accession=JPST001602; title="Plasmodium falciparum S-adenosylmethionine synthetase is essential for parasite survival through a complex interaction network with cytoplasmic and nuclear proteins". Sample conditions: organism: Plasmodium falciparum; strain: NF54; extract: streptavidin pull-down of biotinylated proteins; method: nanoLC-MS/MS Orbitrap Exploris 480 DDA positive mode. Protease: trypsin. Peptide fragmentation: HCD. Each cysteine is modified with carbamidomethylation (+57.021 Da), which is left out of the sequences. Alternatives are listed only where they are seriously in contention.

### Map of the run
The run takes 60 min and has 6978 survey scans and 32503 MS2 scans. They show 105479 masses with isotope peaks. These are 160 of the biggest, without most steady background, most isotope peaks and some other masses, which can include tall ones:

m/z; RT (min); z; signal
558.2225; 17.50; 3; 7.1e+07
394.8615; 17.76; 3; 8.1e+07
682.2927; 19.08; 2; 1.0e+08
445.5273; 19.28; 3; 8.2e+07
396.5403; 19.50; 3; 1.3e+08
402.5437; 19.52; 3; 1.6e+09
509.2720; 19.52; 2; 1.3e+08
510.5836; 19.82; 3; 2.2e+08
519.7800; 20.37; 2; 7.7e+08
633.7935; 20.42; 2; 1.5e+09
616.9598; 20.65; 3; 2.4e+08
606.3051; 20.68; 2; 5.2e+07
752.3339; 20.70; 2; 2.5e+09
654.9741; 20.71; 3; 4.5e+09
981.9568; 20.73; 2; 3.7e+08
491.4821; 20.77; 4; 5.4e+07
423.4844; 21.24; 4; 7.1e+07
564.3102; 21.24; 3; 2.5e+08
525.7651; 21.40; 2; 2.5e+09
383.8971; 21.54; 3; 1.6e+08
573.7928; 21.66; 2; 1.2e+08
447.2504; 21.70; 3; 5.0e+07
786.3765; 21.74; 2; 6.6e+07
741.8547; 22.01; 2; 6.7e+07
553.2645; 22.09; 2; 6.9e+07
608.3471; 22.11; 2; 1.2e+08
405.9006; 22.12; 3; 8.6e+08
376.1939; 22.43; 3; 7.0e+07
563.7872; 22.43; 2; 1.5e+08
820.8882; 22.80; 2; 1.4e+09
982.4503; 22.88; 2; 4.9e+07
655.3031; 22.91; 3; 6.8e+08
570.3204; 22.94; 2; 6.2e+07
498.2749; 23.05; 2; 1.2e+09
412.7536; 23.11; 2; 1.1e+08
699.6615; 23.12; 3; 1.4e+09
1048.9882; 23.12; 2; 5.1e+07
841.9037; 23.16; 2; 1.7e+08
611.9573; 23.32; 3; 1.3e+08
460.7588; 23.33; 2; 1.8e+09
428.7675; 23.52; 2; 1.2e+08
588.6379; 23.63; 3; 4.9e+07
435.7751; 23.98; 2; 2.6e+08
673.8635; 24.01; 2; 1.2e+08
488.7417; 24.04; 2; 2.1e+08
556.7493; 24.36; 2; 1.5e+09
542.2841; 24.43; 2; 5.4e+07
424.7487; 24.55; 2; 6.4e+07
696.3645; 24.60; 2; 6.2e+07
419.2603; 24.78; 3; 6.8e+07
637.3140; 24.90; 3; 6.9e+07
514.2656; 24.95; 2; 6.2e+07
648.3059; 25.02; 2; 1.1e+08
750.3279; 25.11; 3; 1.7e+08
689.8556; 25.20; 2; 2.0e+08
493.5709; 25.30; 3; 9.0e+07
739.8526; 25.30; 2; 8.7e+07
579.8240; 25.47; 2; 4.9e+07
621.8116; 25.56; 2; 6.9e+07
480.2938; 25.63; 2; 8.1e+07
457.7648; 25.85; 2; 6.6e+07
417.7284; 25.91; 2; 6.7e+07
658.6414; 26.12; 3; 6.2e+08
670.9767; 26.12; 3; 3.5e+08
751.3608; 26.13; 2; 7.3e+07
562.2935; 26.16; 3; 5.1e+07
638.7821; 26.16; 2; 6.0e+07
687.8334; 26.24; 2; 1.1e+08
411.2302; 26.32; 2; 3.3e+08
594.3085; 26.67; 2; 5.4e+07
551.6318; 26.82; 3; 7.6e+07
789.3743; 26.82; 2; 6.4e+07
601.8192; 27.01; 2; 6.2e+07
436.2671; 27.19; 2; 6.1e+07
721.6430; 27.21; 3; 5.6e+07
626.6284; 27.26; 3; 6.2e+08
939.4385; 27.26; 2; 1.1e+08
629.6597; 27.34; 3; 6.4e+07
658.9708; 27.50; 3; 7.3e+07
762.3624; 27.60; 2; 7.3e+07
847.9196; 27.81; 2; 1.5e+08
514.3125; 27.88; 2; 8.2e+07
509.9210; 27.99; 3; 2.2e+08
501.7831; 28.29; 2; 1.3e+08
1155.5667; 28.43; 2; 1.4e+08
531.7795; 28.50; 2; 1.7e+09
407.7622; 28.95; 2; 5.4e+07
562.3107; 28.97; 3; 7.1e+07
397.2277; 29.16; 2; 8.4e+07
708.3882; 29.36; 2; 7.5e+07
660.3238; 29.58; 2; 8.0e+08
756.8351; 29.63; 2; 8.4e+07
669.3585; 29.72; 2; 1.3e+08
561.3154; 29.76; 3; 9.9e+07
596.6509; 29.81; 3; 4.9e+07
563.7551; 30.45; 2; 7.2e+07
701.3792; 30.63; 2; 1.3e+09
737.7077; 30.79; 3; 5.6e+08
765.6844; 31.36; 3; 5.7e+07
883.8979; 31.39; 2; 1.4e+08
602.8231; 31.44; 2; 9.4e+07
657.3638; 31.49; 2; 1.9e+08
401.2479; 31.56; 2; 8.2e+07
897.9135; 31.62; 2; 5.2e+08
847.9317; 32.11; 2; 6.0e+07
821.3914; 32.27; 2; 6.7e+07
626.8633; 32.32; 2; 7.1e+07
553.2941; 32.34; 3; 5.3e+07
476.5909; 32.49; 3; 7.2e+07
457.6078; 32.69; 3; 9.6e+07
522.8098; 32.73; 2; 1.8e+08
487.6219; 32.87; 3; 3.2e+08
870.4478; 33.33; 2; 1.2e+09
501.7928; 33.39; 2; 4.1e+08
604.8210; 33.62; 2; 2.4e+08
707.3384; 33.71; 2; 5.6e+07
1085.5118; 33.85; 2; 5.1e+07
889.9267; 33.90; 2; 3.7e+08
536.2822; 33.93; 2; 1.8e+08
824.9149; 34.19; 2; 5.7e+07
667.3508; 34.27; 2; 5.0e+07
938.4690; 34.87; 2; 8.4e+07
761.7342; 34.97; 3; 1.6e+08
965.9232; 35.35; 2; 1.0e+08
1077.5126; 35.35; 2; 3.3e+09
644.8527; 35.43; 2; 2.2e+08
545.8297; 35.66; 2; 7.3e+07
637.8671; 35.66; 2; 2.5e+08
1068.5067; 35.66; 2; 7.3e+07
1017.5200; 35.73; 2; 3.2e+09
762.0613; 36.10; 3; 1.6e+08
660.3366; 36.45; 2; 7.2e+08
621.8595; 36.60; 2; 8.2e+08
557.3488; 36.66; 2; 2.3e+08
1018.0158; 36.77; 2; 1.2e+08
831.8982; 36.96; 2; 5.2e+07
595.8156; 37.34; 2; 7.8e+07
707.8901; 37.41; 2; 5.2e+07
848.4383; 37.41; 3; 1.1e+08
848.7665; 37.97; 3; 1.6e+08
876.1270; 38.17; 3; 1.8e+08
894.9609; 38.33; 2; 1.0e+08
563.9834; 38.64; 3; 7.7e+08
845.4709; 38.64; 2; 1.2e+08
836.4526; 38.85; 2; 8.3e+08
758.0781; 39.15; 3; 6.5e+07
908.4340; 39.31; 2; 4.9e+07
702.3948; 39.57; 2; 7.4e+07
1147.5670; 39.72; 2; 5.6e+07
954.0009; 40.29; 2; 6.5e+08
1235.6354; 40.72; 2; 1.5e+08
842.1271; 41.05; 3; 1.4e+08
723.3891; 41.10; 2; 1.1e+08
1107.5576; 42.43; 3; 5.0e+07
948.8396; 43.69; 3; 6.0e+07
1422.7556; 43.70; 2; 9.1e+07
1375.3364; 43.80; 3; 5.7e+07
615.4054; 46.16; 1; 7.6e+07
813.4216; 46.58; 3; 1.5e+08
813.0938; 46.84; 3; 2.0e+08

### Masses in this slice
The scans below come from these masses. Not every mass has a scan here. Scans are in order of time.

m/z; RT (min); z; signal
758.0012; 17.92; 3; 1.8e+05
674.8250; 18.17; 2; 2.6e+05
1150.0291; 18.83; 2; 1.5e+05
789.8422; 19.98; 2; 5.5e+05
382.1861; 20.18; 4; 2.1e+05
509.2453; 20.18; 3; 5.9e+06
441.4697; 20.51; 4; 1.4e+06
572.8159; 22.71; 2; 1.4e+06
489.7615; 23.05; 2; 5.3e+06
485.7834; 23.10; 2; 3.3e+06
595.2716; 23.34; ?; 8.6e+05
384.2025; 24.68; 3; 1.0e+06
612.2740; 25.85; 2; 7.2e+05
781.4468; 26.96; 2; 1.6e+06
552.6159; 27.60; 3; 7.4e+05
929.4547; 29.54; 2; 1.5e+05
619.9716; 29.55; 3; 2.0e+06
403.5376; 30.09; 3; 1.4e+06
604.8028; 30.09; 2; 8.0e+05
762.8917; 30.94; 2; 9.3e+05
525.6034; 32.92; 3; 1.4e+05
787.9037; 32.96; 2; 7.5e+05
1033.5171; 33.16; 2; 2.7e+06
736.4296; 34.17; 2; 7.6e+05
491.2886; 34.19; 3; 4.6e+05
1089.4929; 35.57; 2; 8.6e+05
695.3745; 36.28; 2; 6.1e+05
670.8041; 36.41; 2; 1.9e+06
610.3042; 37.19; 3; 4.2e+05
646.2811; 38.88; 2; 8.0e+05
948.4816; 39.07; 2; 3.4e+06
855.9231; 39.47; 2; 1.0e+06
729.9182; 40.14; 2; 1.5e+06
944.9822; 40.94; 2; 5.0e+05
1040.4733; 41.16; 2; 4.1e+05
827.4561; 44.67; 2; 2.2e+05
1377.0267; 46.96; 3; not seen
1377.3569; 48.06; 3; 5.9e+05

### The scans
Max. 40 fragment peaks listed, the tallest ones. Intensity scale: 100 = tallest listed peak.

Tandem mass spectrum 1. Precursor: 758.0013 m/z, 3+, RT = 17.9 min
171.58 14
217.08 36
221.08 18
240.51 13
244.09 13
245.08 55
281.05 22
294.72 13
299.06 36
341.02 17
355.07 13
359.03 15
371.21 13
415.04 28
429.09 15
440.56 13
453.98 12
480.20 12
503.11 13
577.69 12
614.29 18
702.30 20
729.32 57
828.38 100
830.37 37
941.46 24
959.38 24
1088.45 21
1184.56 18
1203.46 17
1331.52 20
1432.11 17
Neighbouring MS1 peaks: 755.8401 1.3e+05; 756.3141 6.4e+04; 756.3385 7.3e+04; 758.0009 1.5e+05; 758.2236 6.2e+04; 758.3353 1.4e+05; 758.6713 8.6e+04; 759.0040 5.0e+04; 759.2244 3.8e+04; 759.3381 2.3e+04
Leading candidate: DEAKEEQEEDQLVDENSHK, probability 0.99
Peak assignments: 828.38 y7; 729.32 y6; 245.08 b2; 217.08 a2; 959.38 b8; 941.46 y8; 1088.45 b9; 702.30 b6; 1331.52 b11; 1184.56 y10; 614.29 y5; 1203.46 b10; 371.21 y3; 244.09 int. DQ; 480.20 b8++

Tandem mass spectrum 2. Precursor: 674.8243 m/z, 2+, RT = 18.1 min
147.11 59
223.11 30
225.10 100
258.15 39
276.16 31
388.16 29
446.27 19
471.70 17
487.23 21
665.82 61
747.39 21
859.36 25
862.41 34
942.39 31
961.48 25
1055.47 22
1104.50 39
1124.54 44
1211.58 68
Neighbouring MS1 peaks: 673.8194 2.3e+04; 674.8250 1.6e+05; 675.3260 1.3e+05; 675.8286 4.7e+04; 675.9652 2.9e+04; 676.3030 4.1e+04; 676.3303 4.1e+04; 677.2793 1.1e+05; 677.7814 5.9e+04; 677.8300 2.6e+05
Leading candidate: HSYVDQETLEK, probability 0.99
Peak assignments: 225.10 b2; 1211.58 y10; 665.82 parent-H2O++; 147.11 y1; 1124.54 y9; 258.15 y2-H2O; 862.41 y7; 276.16 y2; 942.39 b8-H2O; 388.16 b3; 859.36 b7; 961.48 y8; 1055.47 b9-H2O; 747.39 y6; 487.23 b4; 471.70 b8-H2O++

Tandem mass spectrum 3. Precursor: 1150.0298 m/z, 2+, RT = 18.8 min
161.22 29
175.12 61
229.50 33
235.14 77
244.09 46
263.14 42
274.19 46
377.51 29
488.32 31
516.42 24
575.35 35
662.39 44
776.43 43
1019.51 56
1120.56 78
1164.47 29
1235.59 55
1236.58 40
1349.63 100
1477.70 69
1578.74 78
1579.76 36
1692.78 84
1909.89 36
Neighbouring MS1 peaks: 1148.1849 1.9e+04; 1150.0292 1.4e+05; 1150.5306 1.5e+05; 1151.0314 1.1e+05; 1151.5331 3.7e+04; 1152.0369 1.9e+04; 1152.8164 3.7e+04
Leading candidate: YVQDTNTQNDTNENSSTIVR, probability 0.99
Peak assignments: 1349.63 y12; 1692.78 y15; 1120.56 y10; 1578.74 y14; 235.14 a2; 1477.70 y13; 175.12 y1; 1019.51 y9; 1235.59 y11; 274.19 y2; 244.09 int. QD; 662.39 y6; 776.43 y7; 263.14 b2; 575.35 y5; 488.32 y4

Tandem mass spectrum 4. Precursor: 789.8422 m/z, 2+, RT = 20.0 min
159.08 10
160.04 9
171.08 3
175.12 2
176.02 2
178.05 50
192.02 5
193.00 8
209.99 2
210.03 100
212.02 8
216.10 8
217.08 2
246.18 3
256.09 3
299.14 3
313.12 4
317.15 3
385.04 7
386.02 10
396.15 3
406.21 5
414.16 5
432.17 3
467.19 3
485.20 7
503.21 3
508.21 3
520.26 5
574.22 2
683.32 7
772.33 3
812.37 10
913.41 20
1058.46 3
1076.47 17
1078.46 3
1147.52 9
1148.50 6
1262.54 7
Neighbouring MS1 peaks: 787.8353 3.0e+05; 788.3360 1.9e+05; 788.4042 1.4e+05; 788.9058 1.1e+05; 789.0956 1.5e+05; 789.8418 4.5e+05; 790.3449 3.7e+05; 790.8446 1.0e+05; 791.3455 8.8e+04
Leading candidate: TGGTDAYTEYNCVK, probability 0.99
Peak assignments: 913.41 y7; 1076.47 y8; 159.08 b2; 812.37 y6; 1147.52 y9; 216.10 b3; 683.32 y5; 485.20 b6-H2O; 1262.54 y10; 406.21 y3; 414.16 b5-H2O; 520.26 y4; 1058.46 y8-H2O; 432.17 b5; 299.14 b4-H2O; 317.15 b4; 508.21 int. TEYN; 503.21 b6; 246.18 y2

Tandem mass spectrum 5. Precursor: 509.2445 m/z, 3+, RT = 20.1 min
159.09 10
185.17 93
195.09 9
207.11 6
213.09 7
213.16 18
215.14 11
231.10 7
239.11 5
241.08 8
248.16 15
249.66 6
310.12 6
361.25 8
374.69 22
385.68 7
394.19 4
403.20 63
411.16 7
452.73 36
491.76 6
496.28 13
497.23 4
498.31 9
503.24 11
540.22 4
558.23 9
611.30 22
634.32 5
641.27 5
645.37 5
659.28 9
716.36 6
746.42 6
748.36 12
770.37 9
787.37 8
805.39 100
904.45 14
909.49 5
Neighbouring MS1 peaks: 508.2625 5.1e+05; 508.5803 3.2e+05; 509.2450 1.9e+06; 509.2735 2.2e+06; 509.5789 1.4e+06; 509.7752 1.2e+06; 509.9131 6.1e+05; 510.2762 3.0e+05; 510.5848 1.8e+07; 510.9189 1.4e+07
Leading candidate: EEDDKYTFHTLK, probability 0.90
Peak assignments: 503.24 parent-H2O+++; 498.31 y4; 361.25 y3; 241.08 b2-H2O; 231.10 a2; 249.66 y4++; 746.42 y6; 909.49 y7; 634.32 y10++; 645.37 y5

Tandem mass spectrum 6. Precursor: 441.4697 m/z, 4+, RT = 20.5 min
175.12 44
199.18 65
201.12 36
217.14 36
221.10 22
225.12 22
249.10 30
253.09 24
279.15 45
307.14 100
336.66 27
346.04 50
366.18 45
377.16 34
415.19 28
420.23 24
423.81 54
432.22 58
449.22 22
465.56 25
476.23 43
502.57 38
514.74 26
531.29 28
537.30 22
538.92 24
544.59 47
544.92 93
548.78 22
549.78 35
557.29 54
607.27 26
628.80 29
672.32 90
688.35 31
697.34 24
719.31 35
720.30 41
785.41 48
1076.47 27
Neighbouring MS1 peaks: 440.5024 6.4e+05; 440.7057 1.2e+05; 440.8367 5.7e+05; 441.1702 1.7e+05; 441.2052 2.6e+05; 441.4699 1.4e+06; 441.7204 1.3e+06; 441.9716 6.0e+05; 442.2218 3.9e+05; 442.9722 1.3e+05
Leading candidate: LQQHVENELDHICK, probability 0.99
Peak assignments: 307.14 y2; 672.32 y5; 557.29 y4; 785.41 y6; 279.15 y4++; 366.18 int. HVE; 628.80 y10++; 336.66 y5++; 514.74 y8++; 420.23 y3; 697.34 y11++; 225.12 b2-NH3

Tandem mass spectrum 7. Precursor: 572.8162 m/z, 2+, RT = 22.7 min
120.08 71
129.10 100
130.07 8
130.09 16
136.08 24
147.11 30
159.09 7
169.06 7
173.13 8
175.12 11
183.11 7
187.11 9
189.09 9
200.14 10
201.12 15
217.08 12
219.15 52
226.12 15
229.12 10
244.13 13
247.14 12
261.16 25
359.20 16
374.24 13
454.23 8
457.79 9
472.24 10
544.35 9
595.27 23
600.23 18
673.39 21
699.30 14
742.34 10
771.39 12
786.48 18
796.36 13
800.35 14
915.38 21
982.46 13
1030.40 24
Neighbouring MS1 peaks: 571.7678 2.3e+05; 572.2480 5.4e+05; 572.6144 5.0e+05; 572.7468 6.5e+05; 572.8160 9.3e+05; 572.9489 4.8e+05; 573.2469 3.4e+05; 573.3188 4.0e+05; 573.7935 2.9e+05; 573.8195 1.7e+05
Leading candidate: DDKIEAVLNK, probability 0.99
Peak assignments: 129.10 y1-H2O; 147.11 y1; 261.16 y2; 673.39 y6; 786.48 y7; 130.09 y1-NH3; 244.13 y2-NH3; 374.24 y3; 771.39 b7; 472.24 b4; 457.79 y8++; 544.35 y5; 454.23 b4-H2O

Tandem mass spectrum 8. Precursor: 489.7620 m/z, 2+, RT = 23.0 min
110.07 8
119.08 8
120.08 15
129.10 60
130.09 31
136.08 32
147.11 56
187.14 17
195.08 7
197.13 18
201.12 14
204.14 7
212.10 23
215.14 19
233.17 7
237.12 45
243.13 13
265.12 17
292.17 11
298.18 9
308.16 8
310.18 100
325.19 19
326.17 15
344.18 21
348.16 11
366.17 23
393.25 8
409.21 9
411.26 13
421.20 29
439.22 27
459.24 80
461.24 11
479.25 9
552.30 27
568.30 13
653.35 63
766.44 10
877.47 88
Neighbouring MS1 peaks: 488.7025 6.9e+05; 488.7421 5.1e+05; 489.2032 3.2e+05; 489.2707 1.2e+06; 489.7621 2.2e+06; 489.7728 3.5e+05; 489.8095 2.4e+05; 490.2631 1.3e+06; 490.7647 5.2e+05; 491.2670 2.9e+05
Leading candidate: TQ[Ammonia-loss]ITIEYK, probability 0.55 / TQ[Ammonia-loss]ITLEYK, probability 0.15 / another sequence or form, probability 0.30
The I/L forms fit the peaks equally well.
Peak assignments, assuming the first: 310.18 y2; 877.47 y7; 653.35 y5; 129.10 y1-H2O; 147.11 y1; 136.08 immonium Y; 130.09 y1-NH3; 552.30 y4; 439.22 y3; 344.18 int. TIE; 215.14 int. IT; 197.13 int. IT-H2O; 187.14 int. IT-CO; 326.17 b3; 243.13 int. IE; 292.17 y2-H2O; 766.44 y6; 409.21 b4-H2O; 298.18 a3; 308.16 b3-H2O; 195.08 b2-H2O

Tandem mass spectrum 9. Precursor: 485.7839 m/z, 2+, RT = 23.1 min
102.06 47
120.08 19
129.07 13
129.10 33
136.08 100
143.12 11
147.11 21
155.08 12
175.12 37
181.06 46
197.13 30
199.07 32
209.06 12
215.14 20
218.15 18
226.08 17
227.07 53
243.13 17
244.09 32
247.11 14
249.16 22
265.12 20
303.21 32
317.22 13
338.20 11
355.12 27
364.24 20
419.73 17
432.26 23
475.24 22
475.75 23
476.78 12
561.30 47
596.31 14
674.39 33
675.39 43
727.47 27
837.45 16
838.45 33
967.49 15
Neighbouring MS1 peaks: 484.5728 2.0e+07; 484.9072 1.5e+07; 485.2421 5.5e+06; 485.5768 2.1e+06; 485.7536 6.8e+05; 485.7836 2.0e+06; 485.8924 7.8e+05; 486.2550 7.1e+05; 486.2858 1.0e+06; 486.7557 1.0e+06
Leading candidate: QDPSLIVAK, probability 0.99
Peak assignments: 227.07 b2-NH3; 129.10 y1-H2O; 244.09 b2; 727.47 y7; 147.11 y1; 364.24 y7++; 218.15 y2; 226.08 b2-H2O; 317.22 y3; 476.78 parent-H2O++

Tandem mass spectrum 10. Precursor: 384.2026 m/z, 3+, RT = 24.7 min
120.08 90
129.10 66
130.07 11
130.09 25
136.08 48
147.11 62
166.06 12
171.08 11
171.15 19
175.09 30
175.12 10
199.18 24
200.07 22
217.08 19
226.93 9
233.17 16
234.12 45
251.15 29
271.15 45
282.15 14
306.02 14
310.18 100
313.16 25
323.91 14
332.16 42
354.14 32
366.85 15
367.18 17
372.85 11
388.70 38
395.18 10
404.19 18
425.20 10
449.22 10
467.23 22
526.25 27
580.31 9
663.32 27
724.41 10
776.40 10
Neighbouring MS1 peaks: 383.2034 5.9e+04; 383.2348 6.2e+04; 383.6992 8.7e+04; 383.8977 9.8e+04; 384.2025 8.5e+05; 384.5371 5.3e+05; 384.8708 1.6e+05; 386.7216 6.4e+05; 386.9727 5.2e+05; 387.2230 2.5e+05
Leading candidate: NFLIHTDYK, probability 0.99
Peak assignments: 310.18 y2; 120.08 immonium F; 129.10 y1-H2O; 147.11 y1; 136.08 immonium Y; 234.12 a2; 332.16 y5++; 388.70 y6++; 354.14 int. HTD; 251.15 int. IH; 663.32 y5; 526.25 y4; 130.09 y1-NH3; 467.23 int. IHTD; 217.08 int. TD; 425.20 y3; 776.40 y6

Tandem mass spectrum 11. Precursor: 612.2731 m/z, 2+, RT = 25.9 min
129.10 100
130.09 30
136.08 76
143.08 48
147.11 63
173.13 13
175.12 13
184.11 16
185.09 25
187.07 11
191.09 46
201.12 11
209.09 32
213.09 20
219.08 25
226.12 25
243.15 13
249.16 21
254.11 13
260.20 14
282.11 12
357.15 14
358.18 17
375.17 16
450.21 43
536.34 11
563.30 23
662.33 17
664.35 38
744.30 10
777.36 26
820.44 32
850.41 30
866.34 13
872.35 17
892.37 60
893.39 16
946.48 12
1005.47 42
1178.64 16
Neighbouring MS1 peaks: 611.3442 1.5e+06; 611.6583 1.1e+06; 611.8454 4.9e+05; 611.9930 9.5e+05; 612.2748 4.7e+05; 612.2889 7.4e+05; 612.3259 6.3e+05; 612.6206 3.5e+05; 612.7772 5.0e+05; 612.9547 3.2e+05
Leading candidate: SMIDDNMEIR, probability 0.99
Peak assignments: 892.37 y7; 191.09 a2; 1005.47 y8; 777.36 y6; 219.08 b2; 662.33 y5; 175.12 y1

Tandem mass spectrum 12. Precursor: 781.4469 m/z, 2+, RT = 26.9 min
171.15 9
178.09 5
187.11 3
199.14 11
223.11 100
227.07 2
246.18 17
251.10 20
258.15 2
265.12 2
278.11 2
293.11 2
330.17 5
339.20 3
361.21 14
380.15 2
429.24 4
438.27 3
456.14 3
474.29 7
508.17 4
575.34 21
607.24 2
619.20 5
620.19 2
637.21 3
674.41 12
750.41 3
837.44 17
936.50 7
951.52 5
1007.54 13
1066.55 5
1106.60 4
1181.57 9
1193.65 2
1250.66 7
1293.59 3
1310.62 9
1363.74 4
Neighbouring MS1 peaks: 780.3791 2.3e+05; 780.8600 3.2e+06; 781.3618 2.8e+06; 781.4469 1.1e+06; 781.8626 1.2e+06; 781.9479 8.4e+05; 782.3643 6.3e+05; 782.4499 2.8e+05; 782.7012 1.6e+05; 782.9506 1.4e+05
Leading candidate: VVLGSVAVSSSGGTITK, probability 0.99
Peak assignments: 837.44 y9; 1007.54 y11; 199.14 b2; 171.15 a2; 936.50 y10; 1250.66 y14; 1363.74 y15; 1106.60 y12; 750.41 y8; 438.27 b5-H2O; 258.15 int. LGS; 1193.65 y13
Further peaks fit a co-eluting peptide: SYEDDNYVTIDVK [z=2] - 246.18 y2; 251.10 b2; 361.21 y3; 380.15 b3; 474.29 y4; 575.34 y5; 674.41 y6; 951.52 y8; 1066.55 y9; 1181.57 y10; 1310.62 y11

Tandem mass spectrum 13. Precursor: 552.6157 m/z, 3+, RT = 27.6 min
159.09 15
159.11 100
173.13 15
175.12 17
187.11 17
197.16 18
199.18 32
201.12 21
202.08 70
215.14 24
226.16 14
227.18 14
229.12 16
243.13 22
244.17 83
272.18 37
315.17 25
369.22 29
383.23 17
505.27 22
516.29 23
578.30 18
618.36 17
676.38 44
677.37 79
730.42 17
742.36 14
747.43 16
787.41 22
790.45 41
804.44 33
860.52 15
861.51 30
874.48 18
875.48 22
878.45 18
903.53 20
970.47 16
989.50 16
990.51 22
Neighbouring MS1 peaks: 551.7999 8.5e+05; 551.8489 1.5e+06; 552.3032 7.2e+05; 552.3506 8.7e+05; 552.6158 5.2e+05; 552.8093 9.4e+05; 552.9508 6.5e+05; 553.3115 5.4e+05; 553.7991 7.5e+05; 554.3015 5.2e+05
Leading candidate: SVEEIKDIGNNYFK, probability 0.60 / another sequence or form, probability 0.40
Peak assignments: 159.11 a2; 187.11 b2; 970.47 y8; 742.36 y6
Further peaks fit a co-eluting peptide: IDGSTIFPPR [z=2] - 175.12 y1; 229.12 b2; 369.22 y3; 516.29 y4; 874.48 y8; 989.50 y9

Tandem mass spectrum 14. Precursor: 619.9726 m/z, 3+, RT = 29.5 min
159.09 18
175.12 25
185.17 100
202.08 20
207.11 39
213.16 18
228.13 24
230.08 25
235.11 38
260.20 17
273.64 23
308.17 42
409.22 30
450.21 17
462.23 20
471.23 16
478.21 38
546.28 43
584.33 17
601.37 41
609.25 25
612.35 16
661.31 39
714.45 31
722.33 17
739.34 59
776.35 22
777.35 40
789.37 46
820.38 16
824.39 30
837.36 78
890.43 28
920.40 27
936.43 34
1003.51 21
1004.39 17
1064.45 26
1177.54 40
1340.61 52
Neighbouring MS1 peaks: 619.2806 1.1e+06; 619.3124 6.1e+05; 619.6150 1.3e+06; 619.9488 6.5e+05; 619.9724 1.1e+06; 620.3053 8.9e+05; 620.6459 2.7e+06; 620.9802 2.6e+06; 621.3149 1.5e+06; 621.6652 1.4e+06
Leading candidate: NDEYNHEEIINLNLK, probability 0.90
Peak assignments: 601.37 y5; 714.45 y6; 230.08 b2; 202.08 a2; 260.20 y2; 584.33 y5-NH3

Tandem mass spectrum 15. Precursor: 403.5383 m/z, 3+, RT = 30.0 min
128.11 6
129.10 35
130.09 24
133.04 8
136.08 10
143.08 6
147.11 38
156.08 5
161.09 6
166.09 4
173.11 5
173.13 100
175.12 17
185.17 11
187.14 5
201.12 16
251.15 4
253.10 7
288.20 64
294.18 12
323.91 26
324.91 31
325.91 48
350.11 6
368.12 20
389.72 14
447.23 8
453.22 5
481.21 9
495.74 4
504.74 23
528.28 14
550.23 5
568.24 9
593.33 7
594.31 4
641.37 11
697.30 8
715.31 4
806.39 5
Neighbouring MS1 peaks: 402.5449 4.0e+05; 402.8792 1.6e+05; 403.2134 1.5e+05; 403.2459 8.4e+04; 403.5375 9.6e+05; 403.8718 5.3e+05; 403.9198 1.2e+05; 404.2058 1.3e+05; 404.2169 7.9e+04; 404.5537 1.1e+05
Leading candidate: SLDDHISFFK, probability 0.99
Peak assignments: 173.13 a2; 147.11 y1; 129.10 y1-H2O; 130.09 y1-NH3; 504.74 y8++; 368.12 int. DDH; 201.12 b2; 528.28 y4; 389.72 y6++; 294.18 y2; 641.37 y5; 568.24 b5; 481.21 int. LDDH; 447.23 y7++; 253.10 int. DH; 550.23 b5-H2O; 495.74 y8-H2O++; 251.15 int. HI

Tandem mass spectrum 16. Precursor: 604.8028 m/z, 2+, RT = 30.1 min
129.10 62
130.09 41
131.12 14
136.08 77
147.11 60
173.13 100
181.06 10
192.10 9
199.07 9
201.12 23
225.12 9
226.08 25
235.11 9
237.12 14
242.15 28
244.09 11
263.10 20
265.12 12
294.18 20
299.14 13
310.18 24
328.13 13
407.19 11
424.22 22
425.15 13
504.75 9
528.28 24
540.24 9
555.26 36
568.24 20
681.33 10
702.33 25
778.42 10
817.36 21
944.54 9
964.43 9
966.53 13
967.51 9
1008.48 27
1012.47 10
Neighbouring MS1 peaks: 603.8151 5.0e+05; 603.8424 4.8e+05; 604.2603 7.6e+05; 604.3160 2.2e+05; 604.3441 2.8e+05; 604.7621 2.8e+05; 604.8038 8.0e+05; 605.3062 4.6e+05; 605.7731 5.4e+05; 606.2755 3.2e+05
The same neutral mass as scan 15, in a different charge state and at about the same time. The peaks in common include that scan's b2, b5, y1, y2, y4 and y8++.
Leading candidate: SLDDHISFFK, probability 0.99
Peak assignments: 173.13 a2; 129.10 y1-H2O; 147.11 y1; 130.09 y1-NH3; 1008.48 y8; 528.28 y4; 201.12 b2; 424.22 y3-NH3; 568.24 b5; 294.18 y2; 778.42 y6; 681.33 b6; 235.11 int. SF; 540.24 a5; 504.75 y8++
Further peaks fit a co-eluting peptide: ENFDFMNYK [z=2] - 244.09 b2; 310.18 y2; 555.26 y4; 702.33 y5; 817.36 y6; 964.43 y7

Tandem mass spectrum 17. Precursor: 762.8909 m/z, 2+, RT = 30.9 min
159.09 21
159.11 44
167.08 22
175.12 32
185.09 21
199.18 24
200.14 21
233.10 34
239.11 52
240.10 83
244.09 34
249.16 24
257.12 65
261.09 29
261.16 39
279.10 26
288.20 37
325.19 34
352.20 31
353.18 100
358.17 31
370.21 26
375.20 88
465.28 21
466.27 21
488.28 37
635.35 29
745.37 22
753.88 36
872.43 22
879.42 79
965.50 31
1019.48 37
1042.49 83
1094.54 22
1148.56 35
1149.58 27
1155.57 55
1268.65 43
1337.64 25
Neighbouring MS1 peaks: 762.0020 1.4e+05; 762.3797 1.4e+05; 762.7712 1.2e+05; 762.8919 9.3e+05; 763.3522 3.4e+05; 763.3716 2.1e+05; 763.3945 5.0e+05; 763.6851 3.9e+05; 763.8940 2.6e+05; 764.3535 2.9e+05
Leading candidate: QQILYDEFINNK, probability 0.99
Peak assignments: 353.18 b3-NH3; 375.20 y3; 1042.49 y8; 240.10 b2-NH3; 879.42 y7; 257.12 b2; 1155.57 y9; 239.11 b2-H2O; 1268.65 y10; 261.16 y2; 488.28 y4; 1019.48 b8-H2O; 753.88 parent-H2O++; 358.17 y3-NH3; 352.20 b3-H2O; 635.35 y5; 370.21 b3; 279.10 int. YD; 466.27 b4-NH3; 465.28 b4-H2O

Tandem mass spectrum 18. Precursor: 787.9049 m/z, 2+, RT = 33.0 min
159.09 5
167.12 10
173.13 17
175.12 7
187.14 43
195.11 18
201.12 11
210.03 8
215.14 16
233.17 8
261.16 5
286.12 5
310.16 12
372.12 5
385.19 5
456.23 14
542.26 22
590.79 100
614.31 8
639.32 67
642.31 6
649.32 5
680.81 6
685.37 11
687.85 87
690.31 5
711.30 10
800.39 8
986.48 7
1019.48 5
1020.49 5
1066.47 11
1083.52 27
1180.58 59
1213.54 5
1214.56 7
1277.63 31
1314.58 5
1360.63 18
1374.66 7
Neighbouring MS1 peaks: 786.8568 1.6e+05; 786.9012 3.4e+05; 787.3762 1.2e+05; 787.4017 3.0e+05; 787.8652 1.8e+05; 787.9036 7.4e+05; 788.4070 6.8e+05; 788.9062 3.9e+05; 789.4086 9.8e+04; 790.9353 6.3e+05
Leading candidate: SLPPPPWDENGPLR, probability 0.99
Peak assignments: 590.79 y10++; 687.85 y12++; 639.32 y11++; 1180.58 y10; 1277.63 y11; 1083.52 y9; 542.26 y9++; 195.11 int. PP; 173.13 a2; 685.37 y6; 201.12 b2; 167.12 int. PP-CO; 800.39 y7; 986.48 y8; 175.12 y1; 159.09 immonium W; 1020.49 b9 13C; 1019.48 b9

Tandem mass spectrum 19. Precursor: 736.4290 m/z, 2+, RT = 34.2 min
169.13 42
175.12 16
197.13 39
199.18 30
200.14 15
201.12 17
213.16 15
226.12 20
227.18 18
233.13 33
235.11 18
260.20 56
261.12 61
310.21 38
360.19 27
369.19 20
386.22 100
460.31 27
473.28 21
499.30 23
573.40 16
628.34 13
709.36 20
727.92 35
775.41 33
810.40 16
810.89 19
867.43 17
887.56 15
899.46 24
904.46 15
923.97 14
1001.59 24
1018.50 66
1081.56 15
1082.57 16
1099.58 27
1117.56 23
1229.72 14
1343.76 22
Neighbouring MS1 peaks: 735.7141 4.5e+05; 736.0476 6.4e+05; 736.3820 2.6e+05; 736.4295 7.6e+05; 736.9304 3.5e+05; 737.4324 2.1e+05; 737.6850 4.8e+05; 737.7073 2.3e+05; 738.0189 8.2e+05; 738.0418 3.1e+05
Leading candidate: KNDLNNTVLSILK, probability 0.99
Peak assignments: 260.20 y2; 727.92 parent-NH3++; 1099.58 b10; 460.31 y4; 899.46 b8; 1343.76 y12; 226.12 b2-NH3; 1082.57 b10-H2O 13C; 573.40 y5; 887.56 y8; 1081.56 b10-H2O; 1229.72 y11

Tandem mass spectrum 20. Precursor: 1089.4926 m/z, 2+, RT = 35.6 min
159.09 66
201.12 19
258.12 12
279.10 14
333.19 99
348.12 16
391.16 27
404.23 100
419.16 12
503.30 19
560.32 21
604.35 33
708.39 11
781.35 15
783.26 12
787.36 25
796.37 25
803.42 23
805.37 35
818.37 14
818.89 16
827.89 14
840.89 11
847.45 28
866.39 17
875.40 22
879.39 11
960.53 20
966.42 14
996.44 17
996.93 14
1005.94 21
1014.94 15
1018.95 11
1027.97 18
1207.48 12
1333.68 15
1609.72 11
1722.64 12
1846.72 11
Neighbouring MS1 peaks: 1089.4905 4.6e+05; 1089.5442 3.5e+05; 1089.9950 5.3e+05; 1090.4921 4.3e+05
Leading candidate: not identified

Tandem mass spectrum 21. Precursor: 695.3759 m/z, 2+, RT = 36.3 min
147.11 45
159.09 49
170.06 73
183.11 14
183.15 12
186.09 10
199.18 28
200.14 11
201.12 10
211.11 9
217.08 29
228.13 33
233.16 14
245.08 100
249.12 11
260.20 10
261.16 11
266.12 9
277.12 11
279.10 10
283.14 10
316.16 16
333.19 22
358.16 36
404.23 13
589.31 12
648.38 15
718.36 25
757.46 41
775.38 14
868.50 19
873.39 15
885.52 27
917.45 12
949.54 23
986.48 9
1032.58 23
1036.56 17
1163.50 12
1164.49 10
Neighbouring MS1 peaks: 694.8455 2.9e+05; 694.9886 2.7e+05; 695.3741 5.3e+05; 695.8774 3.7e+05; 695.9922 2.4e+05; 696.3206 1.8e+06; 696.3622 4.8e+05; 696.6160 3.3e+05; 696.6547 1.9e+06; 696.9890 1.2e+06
Leading candidate: DELFQGVNNILK, probability 0.99
Peak assignments: 245.08 b2; 147.11 y1; 757.46 y7; 358.16 b3; 217.08 a2; 885.52 y8; 1032.58 y9; 260.20 y2

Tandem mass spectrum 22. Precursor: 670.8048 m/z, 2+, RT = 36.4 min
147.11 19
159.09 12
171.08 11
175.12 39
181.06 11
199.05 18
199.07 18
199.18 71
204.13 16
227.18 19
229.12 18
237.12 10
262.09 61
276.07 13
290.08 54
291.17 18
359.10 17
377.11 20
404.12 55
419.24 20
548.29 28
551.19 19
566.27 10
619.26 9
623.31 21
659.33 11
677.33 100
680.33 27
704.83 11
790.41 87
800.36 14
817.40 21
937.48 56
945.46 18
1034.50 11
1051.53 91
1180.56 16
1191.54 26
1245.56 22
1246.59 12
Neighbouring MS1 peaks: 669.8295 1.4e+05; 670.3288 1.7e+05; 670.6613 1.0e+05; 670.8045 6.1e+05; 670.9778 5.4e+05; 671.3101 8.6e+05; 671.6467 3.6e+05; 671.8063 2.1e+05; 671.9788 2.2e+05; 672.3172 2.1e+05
Leading candidate: CENFIEEMIR, probability 0.99
Peak assignments: 677.33 y5; 1051.53 y8; 790.41 y6; 262.09 a2; 937.48 y7; 404.12 b3; 290.08 b2; 175.12 y1; 548.29 y4; 419.24 y3; 551.19 b4; 1180.56 y9; 1034.50 y8-NH3
Further peaks fit a co-eluting peptide: IICDTYGGWGAHGGGAFSGK [z=3] - 147.11 y1; 204.13 y2; 227.18 b2; 291.17 y3; 680.33 y8; 817.40 y9; 945.46 y11

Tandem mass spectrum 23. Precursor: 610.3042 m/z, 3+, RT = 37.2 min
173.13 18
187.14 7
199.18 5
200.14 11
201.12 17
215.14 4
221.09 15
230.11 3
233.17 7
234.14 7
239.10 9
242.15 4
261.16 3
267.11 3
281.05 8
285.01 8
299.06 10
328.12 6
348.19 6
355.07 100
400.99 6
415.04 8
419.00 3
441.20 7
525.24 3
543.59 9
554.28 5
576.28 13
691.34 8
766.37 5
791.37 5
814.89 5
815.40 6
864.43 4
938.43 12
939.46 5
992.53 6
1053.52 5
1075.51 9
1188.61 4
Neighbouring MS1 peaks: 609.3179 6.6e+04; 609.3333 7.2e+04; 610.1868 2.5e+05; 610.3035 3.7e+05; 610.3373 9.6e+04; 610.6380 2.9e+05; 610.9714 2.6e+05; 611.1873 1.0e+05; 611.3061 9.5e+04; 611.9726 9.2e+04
Leading candidate: LSPDDLLHFTNPMNSK, probability 0.99
Peak assignments: 173.13 a2; 201.12 b2; 576.28 y5; 938.43 y8; 543.59 y14+++; 1075.51 y9; 691.34 int. PDDLLH; 234.14 y2; 441.20 int. PDDL; 348.19 y3; 328.12 int. PDD; 815.40 y14++ 13C; 766.37 y13++; 791.37 y7; 814.89 y14++; 554.28 int. PDDLL

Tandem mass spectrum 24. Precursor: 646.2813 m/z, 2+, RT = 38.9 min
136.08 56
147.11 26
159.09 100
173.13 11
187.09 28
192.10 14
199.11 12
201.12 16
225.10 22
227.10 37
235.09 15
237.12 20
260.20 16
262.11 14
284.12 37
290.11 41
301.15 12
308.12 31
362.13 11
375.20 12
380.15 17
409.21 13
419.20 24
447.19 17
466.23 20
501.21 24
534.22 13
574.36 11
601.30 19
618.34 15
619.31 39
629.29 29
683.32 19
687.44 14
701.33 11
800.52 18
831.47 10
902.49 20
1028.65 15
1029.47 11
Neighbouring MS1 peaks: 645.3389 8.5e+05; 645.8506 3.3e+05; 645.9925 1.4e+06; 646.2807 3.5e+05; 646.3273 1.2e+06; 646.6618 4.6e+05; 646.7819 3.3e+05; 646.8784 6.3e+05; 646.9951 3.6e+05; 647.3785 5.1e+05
Leading candidate: MMDMNFLFDK, probability 0.90
Peak assignments: 147.11 y1; 235.09 a2; 409.21 y3; 1029.47 y8

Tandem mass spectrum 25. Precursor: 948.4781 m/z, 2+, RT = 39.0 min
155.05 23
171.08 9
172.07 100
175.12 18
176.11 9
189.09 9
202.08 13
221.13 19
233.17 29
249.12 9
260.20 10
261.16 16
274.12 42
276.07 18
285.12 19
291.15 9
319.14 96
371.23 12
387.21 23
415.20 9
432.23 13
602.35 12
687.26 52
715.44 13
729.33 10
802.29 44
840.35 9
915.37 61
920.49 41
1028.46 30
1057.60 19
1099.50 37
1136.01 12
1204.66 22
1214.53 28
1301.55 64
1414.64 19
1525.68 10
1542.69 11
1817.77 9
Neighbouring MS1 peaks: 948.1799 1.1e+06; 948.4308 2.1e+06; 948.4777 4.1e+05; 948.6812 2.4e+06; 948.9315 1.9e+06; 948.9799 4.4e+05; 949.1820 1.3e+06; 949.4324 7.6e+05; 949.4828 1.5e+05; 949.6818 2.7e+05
Leading candidate: NSTFNQFNDILNVELK, probability 0.90
Peak assignments: 1204.66 y10; 285.12 b3-H2O; 1057.60 y9; 202.08 b2; 715.44 y6; 371.23 y3-H2O; 602.35 y5; 260.20 y2

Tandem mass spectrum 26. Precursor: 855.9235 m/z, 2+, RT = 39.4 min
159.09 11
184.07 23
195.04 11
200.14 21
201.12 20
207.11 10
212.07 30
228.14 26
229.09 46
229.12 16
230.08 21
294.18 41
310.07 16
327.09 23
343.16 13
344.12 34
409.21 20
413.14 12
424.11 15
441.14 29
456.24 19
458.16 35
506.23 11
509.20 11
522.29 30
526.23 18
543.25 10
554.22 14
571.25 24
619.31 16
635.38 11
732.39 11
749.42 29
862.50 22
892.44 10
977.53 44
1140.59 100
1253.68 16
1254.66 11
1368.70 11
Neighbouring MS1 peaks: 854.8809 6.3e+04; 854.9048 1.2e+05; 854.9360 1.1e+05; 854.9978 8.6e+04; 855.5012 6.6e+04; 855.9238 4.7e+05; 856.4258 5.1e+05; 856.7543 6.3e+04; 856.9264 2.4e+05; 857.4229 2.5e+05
Leading candidate: NNDNIYDINLLDFK, probability 0.99
Peak assignments: 1140.59 y9; 229.09 b2; 977.53 y8; 294.18 y2; 458.16 b4; 344.12 b3; 212.07 b2-NH3; 522.29 y4; 441.14 b4-NH3; 749.42 y6; 228.14 int. NI; 571.25 b5; 327.09 b3-NH3; 862.50 y7; 200.14 int. NI-CO; 230.08 int. ND; 409.21 y3; 201.12 int. DI-CO; 456.24 int. DINL; 229.12 int. DI; 1253.68 y10; 554.22 b5-NH3; 343.16 int. DNI; 732.39 y6-NH3; 506.23 int. DNIY; 635.38 y5; 543.25 a5

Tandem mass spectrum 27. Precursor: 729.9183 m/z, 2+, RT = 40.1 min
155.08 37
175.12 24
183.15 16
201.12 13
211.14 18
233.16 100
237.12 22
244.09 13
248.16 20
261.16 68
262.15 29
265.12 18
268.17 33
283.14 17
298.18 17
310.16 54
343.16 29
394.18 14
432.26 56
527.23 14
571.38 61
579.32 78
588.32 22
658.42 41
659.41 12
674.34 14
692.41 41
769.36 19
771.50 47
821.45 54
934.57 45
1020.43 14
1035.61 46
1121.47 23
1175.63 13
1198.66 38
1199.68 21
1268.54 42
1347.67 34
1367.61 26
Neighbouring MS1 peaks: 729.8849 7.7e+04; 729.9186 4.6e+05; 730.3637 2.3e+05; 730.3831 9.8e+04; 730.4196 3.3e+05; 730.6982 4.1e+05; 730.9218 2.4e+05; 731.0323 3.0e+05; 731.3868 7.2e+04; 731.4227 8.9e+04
Leading candidate: LFYTYLSPLITK, probability 0.99
Peak assignments: 233.16 a2; 261.16 b2; 571.38 y5; 771.50 y7; 1035.61 y9; 934.57 y8; 658.42 y6; 1198.66 y10; 248.16 y2; 298.18 int. LSP
Further peaks fit a co-eluting peptide: GPLLVQDVVFTDEMAHFDR [z=3] - 155.08 b2; 175.12 y1; 268.17 b3; 1020.43 y8; 1121.47 y9; 1268.54 y10; 1367.61 y11

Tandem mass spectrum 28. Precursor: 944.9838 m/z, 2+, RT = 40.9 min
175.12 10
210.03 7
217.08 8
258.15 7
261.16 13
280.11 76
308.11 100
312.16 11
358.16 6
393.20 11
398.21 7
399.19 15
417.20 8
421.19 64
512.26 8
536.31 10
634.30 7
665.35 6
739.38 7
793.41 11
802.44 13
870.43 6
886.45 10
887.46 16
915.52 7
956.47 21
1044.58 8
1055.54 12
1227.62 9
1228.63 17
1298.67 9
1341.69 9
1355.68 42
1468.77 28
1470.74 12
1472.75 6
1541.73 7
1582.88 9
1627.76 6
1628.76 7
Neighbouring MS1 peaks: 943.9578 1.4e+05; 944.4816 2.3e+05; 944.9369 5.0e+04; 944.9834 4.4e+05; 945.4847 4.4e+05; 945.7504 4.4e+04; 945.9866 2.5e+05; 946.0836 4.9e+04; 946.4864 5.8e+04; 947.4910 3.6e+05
Leading candidate: CFIIGGSVVYQEFLEK, probability 0.50 / CFILGGSVVYQEFLEK, probability 0.50
The I/L forms fit the peaks equally well.
Peak assignments, assuming the first: 308.11 b2; 280.11 a2; 421.19 b3; 1355.68 y12; 1468.77 y13; 956.47 y7; 261.16 int. FI; 1055.54 y8; 393.20 a3; 793.41 y6; 536.31 y4; 1298.67 y11; 258.15 y2-H2O; 665.35 y5

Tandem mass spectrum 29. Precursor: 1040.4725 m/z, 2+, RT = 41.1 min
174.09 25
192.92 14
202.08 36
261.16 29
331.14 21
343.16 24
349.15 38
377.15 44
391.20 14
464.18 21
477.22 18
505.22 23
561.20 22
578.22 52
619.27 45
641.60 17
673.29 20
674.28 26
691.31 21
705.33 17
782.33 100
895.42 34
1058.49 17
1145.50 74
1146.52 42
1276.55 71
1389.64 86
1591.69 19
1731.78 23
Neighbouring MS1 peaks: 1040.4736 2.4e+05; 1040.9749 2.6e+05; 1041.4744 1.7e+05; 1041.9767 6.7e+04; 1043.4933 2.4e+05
Leading candidate: NSFNDIIMSYIYNDENK, probability 0.99
Peak assignments: 782.33 y6; 1389.64 y11; 1145.50 y9; 1276.55 y10; 578.22 b5; 619.27 y5; 377.15 int. FND; 349.15 b3; 202.08 b2; 895.42 y7; 261.16 y2; 674.28 b6-NH3; 174.09 a2; 343.16 int. NDI; 505.22 y4; 1731.78 y14; 561.20 b5-NH3; 464.18 int. SFND; 331.14 b3-H2O; 691.31 b6; 673.29 b6-H2O; 1058.49 y8

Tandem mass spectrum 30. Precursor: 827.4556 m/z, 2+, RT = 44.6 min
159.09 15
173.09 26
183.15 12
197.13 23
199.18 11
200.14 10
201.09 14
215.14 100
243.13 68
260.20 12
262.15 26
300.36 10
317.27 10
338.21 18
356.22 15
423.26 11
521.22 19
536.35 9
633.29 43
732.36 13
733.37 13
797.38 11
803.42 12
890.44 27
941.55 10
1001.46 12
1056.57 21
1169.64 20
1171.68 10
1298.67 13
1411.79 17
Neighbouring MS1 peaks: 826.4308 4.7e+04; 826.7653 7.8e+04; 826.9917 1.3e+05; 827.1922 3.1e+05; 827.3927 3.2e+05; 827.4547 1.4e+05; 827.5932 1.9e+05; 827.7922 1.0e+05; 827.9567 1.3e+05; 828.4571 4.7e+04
Leading candidate: EILELDEYILYLK, probability 0.99
Peak assignments: 215.14 a2; 243.13 b2; 1056.57 y8; 1169.64 y9; 521.22 int. LDEY; 338.21 b3-H2O; 1411.79 y11; 356.22 b3; 1298.67 y10; 260.20 y2; 423.26 y3; 941.55 y7; 536.35 y4

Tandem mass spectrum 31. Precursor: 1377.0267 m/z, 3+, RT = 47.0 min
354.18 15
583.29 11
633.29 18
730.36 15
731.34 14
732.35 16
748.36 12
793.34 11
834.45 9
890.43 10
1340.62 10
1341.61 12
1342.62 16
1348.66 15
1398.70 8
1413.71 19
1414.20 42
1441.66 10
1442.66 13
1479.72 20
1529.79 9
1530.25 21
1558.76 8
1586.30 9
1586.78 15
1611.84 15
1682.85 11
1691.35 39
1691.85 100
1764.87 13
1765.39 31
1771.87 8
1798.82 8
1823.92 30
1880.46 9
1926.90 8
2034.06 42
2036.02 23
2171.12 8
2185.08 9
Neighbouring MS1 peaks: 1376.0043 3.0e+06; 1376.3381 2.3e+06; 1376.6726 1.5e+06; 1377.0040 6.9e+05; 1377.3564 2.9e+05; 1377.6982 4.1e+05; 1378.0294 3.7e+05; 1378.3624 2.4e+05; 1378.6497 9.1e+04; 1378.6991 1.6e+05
Leading candidate: NGSITQFPILTMPNDDITHPIPDLTGYITEGQIFVDR, probability 0.90
Peak assignments: 1691.85 y30++ 13C; 1414.20 y25++ 13C; 2034.06 y18; 1691.35 y30++; 1823.92 y16; 1413.71 y25++; 730.36 b7-H2O; 354.18 b4-H2O; 1611.84 y14; 731.34 b7-NH3; 1764.87 y31++; 748.36 b7; 1682.85 y30-NH3++; 583.29 b6-H2O; 834.45 y7; 1586.30 y28++; 2171.12 y19

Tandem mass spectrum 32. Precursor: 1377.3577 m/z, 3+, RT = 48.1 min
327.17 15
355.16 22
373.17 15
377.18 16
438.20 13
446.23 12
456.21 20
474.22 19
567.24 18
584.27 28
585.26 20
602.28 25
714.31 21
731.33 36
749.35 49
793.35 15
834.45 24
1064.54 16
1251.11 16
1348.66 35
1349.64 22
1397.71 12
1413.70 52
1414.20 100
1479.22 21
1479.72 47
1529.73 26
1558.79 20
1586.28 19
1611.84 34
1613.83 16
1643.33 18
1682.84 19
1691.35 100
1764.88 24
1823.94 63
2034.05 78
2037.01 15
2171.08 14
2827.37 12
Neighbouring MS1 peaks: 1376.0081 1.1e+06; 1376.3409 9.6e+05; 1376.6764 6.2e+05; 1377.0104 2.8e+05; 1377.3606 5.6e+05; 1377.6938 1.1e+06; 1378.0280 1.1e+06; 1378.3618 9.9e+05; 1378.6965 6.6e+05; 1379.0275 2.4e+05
Against scan 31, the neutral mass is about 0.99 Da heavier. Shared peaks include scan 31's y7, y14, y16, y18, y25++, y28++, y30++ and y31++. Shifted by that mass: scan 31's b7 to 749.35.
Leading candidate: N[Deamidated]GSITQFPILTMPNDDITHPIPDLTGYITEGQIFVDR, probability 0.85 / another sequence or form, probability 0.15
Peak assignments: 1414.20 y25++ 13C; 1691.35 y30++; 2034.05 y18; 1823.94 y16; 1413.70 y25++; 749.35 b7; 1479.72 y26++ 13C; 731.33 b7-H2O; 1611.84 y14; 584.27 b6-H2O; 1529.73 y27++; 602.28 b6; 1764.88 y31++; 834.45 y7; 355.16 b4-H2O; 1479.22 y26++; 456.21 b5-H2O; 1586.28 y28++; 474.22 b5; 1682.84 y30-NH3++; 377.18 int. TQF; 1064.54 y9; 1251.11 b23-H2O++; 373.17 b4; 1397.71 y12; 446.23 a5

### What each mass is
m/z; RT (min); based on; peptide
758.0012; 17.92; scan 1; DEAKEEQEEDQLVDENSHK
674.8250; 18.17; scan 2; HSYVDQETLEK
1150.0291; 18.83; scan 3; YVQDTNTQNDTNENSSTIVR
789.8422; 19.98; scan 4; TGGTDAYTEYNCVK
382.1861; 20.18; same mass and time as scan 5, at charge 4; EEDDKYTFHTLK
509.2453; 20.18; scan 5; EEDDKYTFHTLK
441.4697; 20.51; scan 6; LQQHVENELDHICK
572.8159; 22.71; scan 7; DDKIEAVLNK
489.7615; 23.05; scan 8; TQ[Ammonia-loss]ITIEYK (uncertain)
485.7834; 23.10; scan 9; QDPSLIVAK
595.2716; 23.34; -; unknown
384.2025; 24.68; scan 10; NFLIHTDYK
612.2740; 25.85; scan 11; SMIDDNMEIR
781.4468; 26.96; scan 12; VVLGSVAVSSSGGTITK
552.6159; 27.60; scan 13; SVEEIKDIGNNYFK (uncertain)
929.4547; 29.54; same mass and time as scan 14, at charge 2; NDEYNHEEIINLNLK
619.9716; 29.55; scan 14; NDEYNHEEIINLNLK
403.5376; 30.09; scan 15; SLDDHISFFK
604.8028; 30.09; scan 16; SLDDHISFFK
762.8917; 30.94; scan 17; QQILYDEFINNK
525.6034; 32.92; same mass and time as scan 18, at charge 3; SLPPPPWDENGPLR
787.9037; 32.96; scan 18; SLPPPPWDENGPLR
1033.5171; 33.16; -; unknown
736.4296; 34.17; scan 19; KNDLNNTVLSILK
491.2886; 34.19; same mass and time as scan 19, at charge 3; KNDLNNTVLSILK
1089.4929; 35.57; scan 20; unknown
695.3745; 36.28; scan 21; DELFQGVNNILK
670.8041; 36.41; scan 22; CENFIEEMIR
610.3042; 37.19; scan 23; LSPDDLLHFTNPMNSK
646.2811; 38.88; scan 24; MMDMNFLFDK
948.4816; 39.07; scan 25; NSTFNQFNDILNVELK
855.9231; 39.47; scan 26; NNDNIYDINLLDFK
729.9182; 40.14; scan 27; LFYTYLSPLITK
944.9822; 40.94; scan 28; CFIIGGSVVYQEFLEK (I or L uncertain)
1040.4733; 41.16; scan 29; NSFNDIIMSYIYNDENK
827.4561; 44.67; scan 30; EILELDEYILYLK
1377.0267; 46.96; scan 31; NGSITQFPILTMPNDDITHPIPDLTGYITEGQIFVDR
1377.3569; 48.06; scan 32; N[Deamidated]GSITQFPILTMPNDDITHPIPDLTGYITEGQIFVDR